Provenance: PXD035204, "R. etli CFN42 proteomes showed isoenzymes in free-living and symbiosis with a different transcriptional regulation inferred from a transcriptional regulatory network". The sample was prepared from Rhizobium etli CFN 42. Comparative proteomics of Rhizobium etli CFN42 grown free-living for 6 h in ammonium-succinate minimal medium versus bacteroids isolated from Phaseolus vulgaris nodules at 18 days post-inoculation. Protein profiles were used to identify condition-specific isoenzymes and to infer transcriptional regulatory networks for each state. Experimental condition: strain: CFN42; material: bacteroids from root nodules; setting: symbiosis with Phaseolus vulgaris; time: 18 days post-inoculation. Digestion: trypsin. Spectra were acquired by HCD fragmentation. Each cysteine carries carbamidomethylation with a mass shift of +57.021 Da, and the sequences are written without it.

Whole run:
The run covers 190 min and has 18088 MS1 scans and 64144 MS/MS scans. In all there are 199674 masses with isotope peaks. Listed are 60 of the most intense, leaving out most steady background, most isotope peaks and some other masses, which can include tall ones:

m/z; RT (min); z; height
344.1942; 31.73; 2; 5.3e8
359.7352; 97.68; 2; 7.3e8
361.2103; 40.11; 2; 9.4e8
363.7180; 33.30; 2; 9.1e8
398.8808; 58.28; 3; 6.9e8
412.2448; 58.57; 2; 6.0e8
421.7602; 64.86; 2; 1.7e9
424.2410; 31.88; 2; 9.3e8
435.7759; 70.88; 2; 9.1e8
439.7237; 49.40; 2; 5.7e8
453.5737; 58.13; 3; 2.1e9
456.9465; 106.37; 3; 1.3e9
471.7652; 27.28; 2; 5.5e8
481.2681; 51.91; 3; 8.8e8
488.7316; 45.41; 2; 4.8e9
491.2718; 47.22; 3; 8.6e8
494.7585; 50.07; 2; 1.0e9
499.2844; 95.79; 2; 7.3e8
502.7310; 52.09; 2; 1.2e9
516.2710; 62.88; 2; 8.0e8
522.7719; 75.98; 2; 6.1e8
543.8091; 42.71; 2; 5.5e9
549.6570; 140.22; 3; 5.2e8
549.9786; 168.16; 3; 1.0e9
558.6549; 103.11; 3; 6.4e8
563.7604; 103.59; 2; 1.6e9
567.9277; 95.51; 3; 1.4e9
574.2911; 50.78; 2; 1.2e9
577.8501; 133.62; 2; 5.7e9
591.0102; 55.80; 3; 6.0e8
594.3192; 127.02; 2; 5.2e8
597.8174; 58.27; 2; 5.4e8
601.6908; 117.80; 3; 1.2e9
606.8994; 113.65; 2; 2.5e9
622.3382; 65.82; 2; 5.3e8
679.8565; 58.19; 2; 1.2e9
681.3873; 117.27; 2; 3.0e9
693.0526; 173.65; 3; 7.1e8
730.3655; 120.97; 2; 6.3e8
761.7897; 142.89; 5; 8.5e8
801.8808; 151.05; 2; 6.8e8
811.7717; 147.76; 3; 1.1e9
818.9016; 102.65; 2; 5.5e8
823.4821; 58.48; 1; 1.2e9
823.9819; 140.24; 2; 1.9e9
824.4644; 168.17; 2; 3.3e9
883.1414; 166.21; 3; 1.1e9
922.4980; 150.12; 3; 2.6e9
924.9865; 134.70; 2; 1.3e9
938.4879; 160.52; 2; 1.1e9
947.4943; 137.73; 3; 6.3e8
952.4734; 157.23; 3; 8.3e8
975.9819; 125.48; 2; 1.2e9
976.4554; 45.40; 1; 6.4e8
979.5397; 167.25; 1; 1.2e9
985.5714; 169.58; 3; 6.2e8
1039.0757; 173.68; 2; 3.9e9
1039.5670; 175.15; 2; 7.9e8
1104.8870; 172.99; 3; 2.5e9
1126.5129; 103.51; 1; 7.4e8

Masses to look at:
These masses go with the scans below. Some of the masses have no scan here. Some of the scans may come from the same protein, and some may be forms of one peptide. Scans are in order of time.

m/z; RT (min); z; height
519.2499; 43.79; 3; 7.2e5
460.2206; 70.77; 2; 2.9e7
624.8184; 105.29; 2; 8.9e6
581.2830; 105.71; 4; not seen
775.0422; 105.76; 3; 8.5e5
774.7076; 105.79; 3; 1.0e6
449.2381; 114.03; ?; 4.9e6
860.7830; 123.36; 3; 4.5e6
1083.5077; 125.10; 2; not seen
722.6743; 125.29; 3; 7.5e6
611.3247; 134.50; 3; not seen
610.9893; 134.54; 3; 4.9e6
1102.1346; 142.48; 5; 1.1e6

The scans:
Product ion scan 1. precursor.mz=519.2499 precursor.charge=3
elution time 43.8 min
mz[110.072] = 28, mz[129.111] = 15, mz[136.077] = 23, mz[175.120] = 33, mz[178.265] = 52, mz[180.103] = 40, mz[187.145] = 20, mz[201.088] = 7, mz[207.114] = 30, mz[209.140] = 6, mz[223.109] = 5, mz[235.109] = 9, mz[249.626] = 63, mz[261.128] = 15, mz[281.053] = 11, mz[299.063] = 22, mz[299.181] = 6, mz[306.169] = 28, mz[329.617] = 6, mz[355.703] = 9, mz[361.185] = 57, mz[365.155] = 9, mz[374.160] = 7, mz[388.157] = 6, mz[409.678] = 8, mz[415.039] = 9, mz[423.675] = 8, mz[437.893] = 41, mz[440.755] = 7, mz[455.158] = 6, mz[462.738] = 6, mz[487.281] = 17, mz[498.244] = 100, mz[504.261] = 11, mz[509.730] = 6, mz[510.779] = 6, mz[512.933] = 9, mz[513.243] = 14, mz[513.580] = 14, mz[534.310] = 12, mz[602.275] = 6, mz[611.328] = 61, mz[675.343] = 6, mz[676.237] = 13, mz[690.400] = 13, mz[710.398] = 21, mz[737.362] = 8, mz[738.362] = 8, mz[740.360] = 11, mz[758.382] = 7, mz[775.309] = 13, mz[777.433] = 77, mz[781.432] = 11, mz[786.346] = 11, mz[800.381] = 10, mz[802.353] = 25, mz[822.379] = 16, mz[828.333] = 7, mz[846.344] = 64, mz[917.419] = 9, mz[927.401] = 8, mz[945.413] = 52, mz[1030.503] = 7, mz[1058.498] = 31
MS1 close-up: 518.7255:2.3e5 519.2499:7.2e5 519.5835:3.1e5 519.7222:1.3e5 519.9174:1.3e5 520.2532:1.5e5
Interpretation: EDCRDVAVLHGER
Probability: 99%
Fragment ions: y1 (175.120); y3 (361.185); y4 (498.244); y4^2 (249.626); y5 (611.328); y5^2 (306.169); y6 (710.398); y6^2 (355.703); y7 (781.432); y8^2 (440.755); y11^3 (437.893); b5 (676.237); b6 (775.309); b6^2 (388.157); b7 (846.344); b7^2 (423.675); b8 (945.413); b9 (1058.498); b5-H2O^2 (329.617); b7-H2O (828.333); b8-H2O (927.401); a8 (917.419); a9 (1030.503); p-H2O^3 (513.243); p-NH3^3 (513.580); imm. H (110.072)

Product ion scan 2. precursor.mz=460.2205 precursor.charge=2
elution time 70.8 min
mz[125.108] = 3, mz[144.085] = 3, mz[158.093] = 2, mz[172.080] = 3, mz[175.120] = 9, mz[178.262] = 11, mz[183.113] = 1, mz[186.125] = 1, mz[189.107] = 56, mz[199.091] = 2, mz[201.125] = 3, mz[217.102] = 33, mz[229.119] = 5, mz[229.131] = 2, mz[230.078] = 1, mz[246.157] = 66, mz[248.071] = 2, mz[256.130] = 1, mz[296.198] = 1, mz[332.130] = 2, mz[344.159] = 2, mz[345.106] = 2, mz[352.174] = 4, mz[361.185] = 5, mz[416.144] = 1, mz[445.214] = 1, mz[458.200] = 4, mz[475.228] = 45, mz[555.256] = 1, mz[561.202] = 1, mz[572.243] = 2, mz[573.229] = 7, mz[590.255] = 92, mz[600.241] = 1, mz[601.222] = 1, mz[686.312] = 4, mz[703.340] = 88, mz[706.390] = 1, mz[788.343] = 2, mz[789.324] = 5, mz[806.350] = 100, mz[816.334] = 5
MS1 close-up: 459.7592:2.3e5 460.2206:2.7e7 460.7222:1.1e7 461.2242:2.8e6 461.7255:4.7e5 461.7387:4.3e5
Interpretation: no confident match

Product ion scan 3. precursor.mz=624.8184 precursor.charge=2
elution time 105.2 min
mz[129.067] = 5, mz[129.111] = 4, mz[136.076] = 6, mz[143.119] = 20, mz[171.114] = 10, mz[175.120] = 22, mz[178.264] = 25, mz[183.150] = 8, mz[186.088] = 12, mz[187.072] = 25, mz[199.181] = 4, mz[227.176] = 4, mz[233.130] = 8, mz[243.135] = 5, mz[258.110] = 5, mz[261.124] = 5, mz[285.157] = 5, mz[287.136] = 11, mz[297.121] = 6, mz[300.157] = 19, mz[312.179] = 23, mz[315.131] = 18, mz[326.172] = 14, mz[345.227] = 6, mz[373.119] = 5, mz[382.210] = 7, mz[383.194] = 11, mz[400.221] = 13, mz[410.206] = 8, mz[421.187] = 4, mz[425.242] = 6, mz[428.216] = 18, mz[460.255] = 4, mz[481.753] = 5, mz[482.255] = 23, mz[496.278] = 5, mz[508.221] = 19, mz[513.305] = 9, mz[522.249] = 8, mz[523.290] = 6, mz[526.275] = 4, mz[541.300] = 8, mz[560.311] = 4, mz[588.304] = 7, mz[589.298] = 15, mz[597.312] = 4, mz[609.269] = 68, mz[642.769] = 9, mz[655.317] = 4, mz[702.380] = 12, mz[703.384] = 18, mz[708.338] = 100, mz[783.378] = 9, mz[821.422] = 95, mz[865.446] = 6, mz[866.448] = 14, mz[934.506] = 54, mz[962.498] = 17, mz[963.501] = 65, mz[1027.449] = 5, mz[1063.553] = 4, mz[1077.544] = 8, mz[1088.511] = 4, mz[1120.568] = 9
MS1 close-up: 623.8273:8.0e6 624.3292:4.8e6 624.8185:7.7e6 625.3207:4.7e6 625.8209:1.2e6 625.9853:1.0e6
Interpretation: GAGELLVTSMDR
Probability: 99%
Fragment ions: y1 (175.120); y3 (421.187); y4 (508.221); y5 (609.269); y6 (708.338); y7 (821.422); y8 (934.506); y9 (1063.553); y10 (1120.568); b2 (129.067); b3 (186.088); b4 (315.131); b5 (428.216); b6 (541.300); b4-H2O (297.121); b5-H2O (410.206); b6-H2O (523.290); a4 (287.136); a5 (400.221); a6 (513.305); GE internal (187.072); LL-CO internal (199.181); LL internal (227.176); EL internal (243.135); AGE internal (258.110); GEL internal (300.157)
Probable second peptide in the scan: GLNPYIEDVAR (2+, m/z 623.83): b2 (171.114); b3 (285.157); y3 (345.227); b4 (382.210); y4 (460.255); y5 (589.298); y6 (702.380); y7 (865.446); y8 (962.498)

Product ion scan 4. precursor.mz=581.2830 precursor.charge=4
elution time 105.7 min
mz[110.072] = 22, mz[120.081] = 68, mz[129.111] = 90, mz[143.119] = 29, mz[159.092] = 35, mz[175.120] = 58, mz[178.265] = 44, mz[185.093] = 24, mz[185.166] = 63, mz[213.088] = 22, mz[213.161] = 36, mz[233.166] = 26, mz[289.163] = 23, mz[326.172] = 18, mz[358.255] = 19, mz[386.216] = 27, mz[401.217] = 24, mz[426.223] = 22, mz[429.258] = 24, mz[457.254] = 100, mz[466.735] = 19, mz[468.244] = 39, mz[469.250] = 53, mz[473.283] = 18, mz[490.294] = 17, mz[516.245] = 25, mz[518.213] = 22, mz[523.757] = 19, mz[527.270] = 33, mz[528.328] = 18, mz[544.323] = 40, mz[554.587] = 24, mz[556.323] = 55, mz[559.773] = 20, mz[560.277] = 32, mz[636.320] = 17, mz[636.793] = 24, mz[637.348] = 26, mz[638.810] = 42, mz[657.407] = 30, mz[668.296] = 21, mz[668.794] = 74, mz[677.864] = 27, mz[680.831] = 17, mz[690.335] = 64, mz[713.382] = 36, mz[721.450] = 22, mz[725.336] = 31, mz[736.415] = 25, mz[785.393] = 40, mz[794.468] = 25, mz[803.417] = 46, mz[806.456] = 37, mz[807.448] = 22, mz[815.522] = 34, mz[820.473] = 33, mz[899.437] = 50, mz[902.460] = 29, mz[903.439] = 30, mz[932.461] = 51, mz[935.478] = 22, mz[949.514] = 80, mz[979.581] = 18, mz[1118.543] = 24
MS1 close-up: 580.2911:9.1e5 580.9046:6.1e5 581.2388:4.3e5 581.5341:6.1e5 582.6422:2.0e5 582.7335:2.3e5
Interpretation: RTQAVGGDNFSAWEIYTHGGR
Probability: 99%
Fragment ions: y1 (175.120); y3 (289.163); y4 (426.223); y5 (527.270); y6 (690.335); y7 (803.417); y8 (932.461); y8^2 (466.735); y9 (1118.543); y9^2 (559.773); y11^2 (638.810); b3 (386.216); b4 (457.254); b5 (556.323); b8 (785.393); b9 (899.437); b10^2 (523.757); a4 (429.258); a5 (528.328); imm. H (110.072); imm. F (120.081); imm. W (159.092)

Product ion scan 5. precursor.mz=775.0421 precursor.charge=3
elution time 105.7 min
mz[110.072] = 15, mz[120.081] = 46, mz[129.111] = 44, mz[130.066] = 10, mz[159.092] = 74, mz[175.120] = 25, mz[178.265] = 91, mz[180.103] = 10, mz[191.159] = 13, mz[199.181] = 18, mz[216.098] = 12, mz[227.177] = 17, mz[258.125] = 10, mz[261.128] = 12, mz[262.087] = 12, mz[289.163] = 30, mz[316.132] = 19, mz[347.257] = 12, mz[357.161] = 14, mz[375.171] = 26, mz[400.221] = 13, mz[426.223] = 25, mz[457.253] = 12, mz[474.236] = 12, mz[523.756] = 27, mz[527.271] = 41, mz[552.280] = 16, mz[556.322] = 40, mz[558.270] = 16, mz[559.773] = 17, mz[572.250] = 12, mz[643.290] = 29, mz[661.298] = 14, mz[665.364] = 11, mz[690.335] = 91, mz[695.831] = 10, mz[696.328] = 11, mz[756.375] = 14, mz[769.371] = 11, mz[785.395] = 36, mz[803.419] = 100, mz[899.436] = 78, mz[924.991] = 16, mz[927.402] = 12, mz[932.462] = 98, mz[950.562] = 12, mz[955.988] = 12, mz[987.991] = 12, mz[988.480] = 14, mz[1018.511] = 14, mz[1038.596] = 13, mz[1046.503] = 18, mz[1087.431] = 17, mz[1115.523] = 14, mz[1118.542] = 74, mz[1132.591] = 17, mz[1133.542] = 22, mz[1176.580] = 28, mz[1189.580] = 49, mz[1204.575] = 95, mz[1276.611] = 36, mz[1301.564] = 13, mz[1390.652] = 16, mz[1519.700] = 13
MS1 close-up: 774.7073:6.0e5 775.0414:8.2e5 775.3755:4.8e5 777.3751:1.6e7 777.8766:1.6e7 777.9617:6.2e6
Interpretation: RTQAVGGDNFSAWEIYTHGGR picked at isotope +1
Probability: 99%
Fragment ions: y1 (175.120); y3 (289.163); y4 (426.223); y5 (527.271); y6 (690.335); y7 (803.419); y8 (932.462); y9 (1118.542); y9^2 (559.773); y10 (1189.580); y11 (1276.611); y13^2 (769.371); b4 (457.253); b5 (556.322); b8 (785.395); b9 (899.436); b10 (1046.503); b10^2 (523.756); b11 (1133.542); b12 (1204.575); b13 (1390.652); b13^2 (695.831); b14 (1519.700); b11-H2O (1115.523); b11-H2O^2 (558.270); a10 (1018.511); a12 (1176.580); AW internal (258.125); WE internal (316.132); TQAV internal (400.221); imm. H (110.072); imm. F (120.081); imm. W (159.092); b13^2+i (696.328)

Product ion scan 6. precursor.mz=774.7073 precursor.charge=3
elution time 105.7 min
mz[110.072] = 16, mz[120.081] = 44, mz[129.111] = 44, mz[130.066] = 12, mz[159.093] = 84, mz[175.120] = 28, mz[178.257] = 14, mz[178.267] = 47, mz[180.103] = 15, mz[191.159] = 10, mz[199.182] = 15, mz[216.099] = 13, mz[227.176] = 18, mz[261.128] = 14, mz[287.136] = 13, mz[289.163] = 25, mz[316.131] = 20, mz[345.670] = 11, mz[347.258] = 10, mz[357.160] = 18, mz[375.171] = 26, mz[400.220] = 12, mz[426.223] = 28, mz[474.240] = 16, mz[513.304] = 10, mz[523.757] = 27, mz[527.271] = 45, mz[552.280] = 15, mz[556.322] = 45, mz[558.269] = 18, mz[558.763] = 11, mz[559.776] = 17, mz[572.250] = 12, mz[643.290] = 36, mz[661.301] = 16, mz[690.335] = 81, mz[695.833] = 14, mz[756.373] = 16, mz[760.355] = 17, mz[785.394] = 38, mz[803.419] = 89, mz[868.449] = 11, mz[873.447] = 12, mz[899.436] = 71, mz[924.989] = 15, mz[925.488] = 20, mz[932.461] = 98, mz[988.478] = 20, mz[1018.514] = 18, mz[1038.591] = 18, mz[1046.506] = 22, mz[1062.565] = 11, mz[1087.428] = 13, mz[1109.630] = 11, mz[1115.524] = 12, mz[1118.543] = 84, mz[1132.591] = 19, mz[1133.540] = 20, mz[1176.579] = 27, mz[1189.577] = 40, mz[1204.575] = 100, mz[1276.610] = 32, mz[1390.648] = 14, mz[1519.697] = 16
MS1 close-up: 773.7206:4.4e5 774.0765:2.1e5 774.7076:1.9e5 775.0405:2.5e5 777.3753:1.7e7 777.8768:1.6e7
Same neutral mass as scan 4, at another charge and at about the same time. Recurring here: that scan's y3, y4, y5, y6, y7, y8, y9 and y9^2.
Interpretation: RTQAVGGDNFSAWEIYTHGGR
Probability: 99%
Fragment ions: y1 (175.120); y3 (289.163); y4 (426.223); y5 (527.271); y6 (690.335); y6^2 (345.670); y7 (803.419); y8 (932.461); y9 (1118.543); y9^2 (559.776); y10 (1189.577); y11 (1276.610); b5 (556.322); b8 (785.394); b9 (899.436); b10 (1046.506); b10^2 (523.757); b11 (1133.540); b12 (1204.575); b13 (1390.648); b13^2 (695.833); b14 (1519.697); b14^2 (760.355); b11-H2O (1115.524); b11-H2O^2 (558.269); b11-NH3^2 (558.763); a10 (1018.514); a12 (1176.579); WE internal (316.131); TQAV internal (400.220); imm. H (110.072); imm. F (120.081); imm. W (159.093)

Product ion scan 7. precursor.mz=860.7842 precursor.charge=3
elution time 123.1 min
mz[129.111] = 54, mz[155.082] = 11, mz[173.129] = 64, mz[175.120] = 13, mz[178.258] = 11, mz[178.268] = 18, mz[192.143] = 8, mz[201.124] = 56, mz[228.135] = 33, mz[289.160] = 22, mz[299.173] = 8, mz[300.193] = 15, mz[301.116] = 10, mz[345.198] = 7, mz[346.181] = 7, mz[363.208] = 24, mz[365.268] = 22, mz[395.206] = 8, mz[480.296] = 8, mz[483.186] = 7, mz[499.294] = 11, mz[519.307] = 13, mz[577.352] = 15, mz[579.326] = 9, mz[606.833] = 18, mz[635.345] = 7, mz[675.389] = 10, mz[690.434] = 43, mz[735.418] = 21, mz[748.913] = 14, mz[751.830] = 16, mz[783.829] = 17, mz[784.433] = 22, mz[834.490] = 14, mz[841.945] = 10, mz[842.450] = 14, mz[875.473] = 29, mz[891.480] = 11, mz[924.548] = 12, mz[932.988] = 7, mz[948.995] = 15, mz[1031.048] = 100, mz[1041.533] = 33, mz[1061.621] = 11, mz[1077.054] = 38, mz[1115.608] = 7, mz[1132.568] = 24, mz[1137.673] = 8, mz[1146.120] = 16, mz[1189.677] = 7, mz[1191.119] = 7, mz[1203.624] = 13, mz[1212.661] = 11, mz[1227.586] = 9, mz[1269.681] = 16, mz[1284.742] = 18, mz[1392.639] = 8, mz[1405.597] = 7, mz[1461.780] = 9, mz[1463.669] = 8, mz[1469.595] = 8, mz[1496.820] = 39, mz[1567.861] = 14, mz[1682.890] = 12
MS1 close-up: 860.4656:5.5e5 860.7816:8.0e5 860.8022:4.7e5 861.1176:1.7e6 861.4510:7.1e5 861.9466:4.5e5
Interpretation: unassigned
Seems to contain ions of: VCNGTQNLVGVAIGYR (2+, m/z 860.95): y1 (175.120); y3 (395.206); y5 (579.326); y7 (735.418); y11 (1189.677); y14 (1461.780)

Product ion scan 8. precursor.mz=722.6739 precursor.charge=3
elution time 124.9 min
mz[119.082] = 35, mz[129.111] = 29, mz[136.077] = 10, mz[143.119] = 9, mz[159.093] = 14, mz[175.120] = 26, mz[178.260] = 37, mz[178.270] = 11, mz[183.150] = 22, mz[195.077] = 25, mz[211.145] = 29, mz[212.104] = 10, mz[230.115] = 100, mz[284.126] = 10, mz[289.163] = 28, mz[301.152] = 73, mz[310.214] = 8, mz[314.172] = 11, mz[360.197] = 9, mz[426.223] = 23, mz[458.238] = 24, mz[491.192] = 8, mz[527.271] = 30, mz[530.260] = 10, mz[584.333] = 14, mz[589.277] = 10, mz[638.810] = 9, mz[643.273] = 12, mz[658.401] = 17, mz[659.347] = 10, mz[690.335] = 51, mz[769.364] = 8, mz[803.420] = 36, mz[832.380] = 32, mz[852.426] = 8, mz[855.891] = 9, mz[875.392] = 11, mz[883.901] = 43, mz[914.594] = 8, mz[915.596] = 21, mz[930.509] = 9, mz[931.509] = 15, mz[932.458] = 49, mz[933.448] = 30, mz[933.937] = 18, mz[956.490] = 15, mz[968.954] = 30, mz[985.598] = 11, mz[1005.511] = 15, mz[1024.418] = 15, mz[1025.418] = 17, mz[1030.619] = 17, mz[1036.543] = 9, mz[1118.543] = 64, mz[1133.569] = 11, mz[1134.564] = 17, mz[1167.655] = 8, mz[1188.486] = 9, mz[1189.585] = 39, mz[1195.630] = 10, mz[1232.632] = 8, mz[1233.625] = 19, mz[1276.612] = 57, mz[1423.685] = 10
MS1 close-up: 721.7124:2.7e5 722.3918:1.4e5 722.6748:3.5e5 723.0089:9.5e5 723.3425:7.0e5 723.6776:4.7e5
Compared with scan 6, the neutral mass is about 156.10 Da lighter. Recurring here: scan 6's y4, y5, y6, y7, y8, y9, y10 and y11.
Interpretation: TQAVGGDNFSAWEIYTHGGR
Probability: 99%
Fragment ions: y1 (175.120); y3 (289.163); y4 (426.223); y5 (527.271); y6 (690.335); y7 (803.420); y8 (932.458); y9 (1118.543); y10 (1189.585); y11 (1276.612); y11^2 (638.810); y12 (1423.685); y13^2 (769.364); y16^2 (883.901); y18^2 (968.954); b2 (230.115); b3 (301.152); y16-NH3^2 (875.392); b2-H2O (212.104); b3-NH3 (284.126); imm. Y (136.077); imm. W (159.093)

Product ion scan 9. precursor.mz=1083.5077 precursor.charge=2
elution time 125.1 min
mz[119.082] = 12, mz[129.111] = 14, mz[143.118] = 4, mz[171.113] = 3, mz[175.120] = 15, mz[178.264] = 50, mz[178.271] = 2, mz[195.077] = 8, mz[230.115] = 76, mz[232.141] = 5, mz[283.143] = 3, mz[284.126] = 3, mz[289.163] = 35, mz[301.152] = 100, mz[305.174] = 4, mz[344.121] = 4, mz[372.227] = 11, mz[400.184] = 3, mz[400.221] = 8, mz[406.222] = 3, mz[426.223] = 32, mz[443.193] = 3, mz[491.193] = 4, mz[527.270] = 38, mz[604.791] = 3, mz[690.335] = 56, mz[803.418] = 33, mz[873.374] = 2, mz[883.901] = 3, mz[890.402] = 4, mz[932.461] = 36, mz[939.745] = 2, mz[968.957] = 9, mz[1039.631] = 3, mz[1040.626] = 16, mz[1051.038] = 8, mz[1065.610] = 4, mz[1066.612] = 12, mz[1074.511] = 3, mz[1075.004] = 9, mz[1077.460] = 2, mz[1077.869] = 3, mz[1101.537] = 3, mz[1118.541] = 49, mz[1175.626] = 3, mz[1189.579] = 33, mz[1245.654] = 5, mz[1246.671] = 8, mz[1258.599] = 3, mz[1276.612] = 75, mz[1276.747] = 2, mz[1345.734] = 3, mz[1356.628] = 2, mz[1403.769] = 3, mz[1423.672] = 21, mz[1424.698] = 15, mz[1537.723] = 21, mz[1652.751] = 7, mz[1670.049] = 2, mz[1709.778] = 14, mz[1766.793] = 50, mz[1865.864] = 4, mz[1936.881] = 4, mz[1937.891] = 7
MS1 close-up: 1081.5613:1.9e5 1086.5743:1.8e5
The same neutral mass as scan 8, in a different charge state and at about the same time. Shared peaks include that scan's y7, y8, y9, y10, y11, y12, y16^2 and y18^2.
Interpretation: TQAVGGDNFSAWEIYTHGGR
Probability: 99%
Fragment ions: y1 (175.120); y2 (232.141); y3 (289.163); y4 (426.223); y5 (527.270); y6 (690.335); y7 (803.418); y8 (932.461); y9 (1118.541); y10 (1189.579); y11 (1276.612); y12 (1423.672); y13 (1537.723); y14 (1652.751); y15 (1709.778); y16 (1766.793); y16^2 (883.901); y17 (1865.864); y18^2 (968.957); b2 (230.115); b3 (301.152); b4 (400.221); b9 (890.402); y11-H2O (1258.599); b3-H2O (283.143); b3-NH3 (284.126); b9-NH3 (873.374); a4 (372.227); p-H2O^2 (1074.511); p-NH3^2 (1075.004); AV-CO internal (143.118); AV internal (171.113); GGDN internal (344.121)

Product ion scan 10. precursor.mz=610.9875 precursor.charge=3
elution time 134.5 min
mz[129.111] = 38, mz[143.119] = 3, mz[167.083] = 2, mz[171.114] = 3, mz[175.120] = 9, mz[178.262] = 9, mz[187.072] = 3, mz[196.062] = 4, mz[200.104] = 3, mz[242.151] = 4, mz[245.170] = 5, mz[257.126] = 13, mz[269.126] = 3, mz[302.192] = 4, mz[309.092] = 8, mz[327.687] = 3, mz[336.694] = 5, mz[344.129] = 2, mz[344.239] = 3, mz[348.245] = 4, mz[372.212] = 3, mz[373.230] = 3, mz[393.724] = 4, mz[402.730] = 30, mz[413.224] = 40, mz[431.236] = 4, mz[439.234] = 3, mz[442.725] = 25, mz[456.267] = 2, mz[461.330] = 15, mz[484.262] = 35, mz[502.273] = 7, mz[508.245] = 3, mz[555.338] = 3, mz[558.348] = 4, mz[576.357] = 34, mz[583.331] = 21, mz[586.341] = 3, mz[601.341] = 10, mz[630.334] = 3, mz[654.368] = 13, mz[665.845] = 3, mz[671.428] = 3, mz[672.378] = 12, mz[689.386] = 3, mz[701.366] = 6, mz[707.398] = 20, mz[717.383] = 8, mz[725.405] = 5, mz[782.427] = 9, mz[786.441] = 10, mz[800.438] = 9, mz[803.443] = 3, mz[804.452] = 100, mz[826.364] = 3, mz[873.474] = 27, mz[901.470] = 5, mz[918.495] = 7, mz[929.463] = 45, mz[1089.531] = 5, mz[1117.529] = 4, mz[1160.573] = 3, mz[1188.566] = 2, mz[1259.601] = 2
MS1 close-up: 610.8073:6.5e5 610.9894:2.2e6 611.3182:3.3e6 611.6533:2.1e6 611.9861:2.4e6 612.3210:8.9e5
Interpretation: EGAKLVAAGMNPMDLRR picked at isotope +2
Probability: 35%
Fragment ions: y1 (175.120); y7 (901.470); y9 (1089.531); y10 (1160.573); y12^2 (665.845); y14^2 (786.441); b2 (187.072); y7-NH3^2 (442.725); y8-NH3^2 (508.245)

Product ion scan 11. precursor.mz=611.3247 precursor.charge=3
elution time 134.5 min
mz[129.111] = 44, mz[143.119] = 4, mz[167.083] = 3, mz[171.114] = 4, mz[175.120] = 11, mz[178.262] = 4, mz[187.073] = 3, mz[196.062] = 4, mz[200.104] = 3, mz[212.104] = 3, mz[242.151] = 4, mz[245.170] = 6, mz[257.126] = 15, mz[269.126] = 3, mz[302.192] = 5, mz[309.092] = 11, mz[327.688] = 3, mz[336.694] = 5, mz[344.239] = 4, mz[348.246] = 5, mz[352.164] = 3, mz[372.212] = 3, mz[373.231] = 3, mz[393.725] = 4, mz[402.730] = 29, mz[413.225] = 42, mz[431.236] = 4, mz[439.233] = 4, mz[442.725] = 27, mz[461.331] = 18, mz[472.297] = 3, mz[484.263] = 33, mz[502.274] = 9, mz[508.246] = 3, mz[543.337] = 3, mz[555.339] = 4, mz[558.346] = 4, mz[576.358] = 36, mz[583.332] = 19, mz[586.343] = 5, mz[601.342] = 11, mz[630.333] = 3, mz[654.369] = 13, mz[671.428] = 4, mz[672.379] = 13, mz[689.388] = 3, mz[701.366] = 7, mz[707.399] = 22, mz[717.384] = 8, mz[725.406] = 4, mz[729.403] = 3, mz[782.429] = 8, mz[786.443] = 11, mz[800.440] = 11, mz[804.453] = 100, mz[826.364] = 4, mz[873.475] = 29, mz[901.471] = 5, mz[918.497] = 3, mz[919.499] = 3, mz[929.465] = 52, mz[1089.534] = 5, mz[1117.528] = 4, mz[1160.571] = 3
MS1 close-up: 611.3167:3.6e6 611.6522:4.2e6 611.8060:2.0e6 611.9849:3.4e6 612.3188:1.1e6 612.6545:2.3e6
Interpretation: EGAKLVAAGMNPMDLRR picked at isotope +3
Probability: 45%
Fragment ions: y1 (175.120); y7 (901.471); y9 (1089.534); y10 (1160.571); b2 (187.073); y7-NH3^2 (442.725); y8-NH3^2 (508.246)

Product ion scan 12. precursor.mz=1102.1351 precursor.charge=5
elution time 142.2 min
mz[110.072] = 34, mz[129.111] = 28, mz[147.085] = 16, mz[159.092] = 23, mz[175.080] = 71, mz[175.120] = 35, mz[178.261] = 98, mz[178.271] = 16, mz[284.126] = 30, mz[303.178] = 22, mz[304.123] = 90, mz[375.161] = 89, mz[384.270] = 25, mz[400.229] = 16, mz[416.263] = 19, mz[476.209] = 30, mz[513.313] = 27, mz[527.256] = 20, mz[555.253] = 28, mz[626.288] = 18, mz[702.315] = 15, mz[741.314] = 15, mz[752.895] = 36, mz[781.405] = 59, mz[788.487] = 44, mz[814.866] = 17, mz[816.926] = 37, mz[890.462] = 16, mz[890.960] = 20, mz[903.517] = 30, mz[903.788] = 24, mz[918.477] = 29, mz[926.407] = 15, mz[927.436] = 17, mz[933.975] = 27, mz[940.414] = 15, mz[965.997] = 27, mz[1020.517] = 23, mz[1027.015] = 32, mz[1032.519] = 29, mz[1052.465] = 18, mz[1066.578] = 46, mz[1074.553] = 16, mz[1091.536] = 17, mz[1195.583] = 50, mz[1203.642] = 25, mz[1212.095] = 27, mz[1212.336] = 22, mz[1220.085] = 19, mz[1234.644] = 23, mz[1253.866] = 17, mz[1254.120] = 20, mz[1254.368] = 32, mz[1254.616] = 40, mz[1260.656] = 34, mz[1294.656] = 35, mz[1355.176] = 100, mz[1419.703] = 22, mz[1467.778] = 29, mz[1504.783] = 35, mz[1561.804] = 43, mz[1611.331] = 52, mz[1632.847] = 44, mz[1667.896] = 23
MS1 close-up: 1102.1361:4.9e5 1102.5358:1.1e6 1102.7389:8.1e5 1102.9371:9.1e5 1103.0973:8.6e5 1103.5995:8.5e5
Interpretation: no confident match

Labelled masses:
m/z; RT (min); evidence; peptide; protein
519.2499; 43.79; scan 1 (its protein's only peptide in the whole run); EDCRDVAVLHGER; rimI (rests on one peptide)
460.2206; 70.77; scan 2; no label; -
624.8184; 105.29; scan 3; GAGELLVTSMDR; hisF
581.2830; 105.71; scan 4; RTQAVGGDNFSAWEIYTHGGR; hisF
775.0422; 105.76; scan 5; RTQAVGGDNFSAWEIYTHGGR picked at isotope +1; hisF
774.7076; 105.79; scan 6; RTQAVGGDNFSAWEIYTHGGR; hisF
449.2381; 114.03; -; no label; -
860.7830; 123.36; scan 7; no label; -
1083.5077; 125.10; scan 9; TQAVGGDNFSAWEIYTHGGR; hisF
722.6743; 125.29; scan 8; TQAVGGDNFSAWEIYTHGGR; hisF
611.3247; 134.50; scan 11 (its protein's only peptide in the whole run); EGAKLVAAGMNPMDLRR picked at isotope +3 (only a guess); groEL3, if the peptide is right (rests on one peptide)
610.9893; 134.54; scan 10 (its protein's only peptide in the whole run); EGAKLVAAGMNPMDLRR picked at isotope +2 (only a guess); groEL3, if the peptide is right (rests on one peptide)
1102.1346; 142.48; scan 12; no label; -

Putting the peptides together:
- Scans 3, 4, 5, 6, 8 and 9: 3 peptides of Imidazole glycerol phosphate synthase subunit HisF (hisF, Q2KE61). These scans cover residues 136-156 and 174-185 of its 262 residues.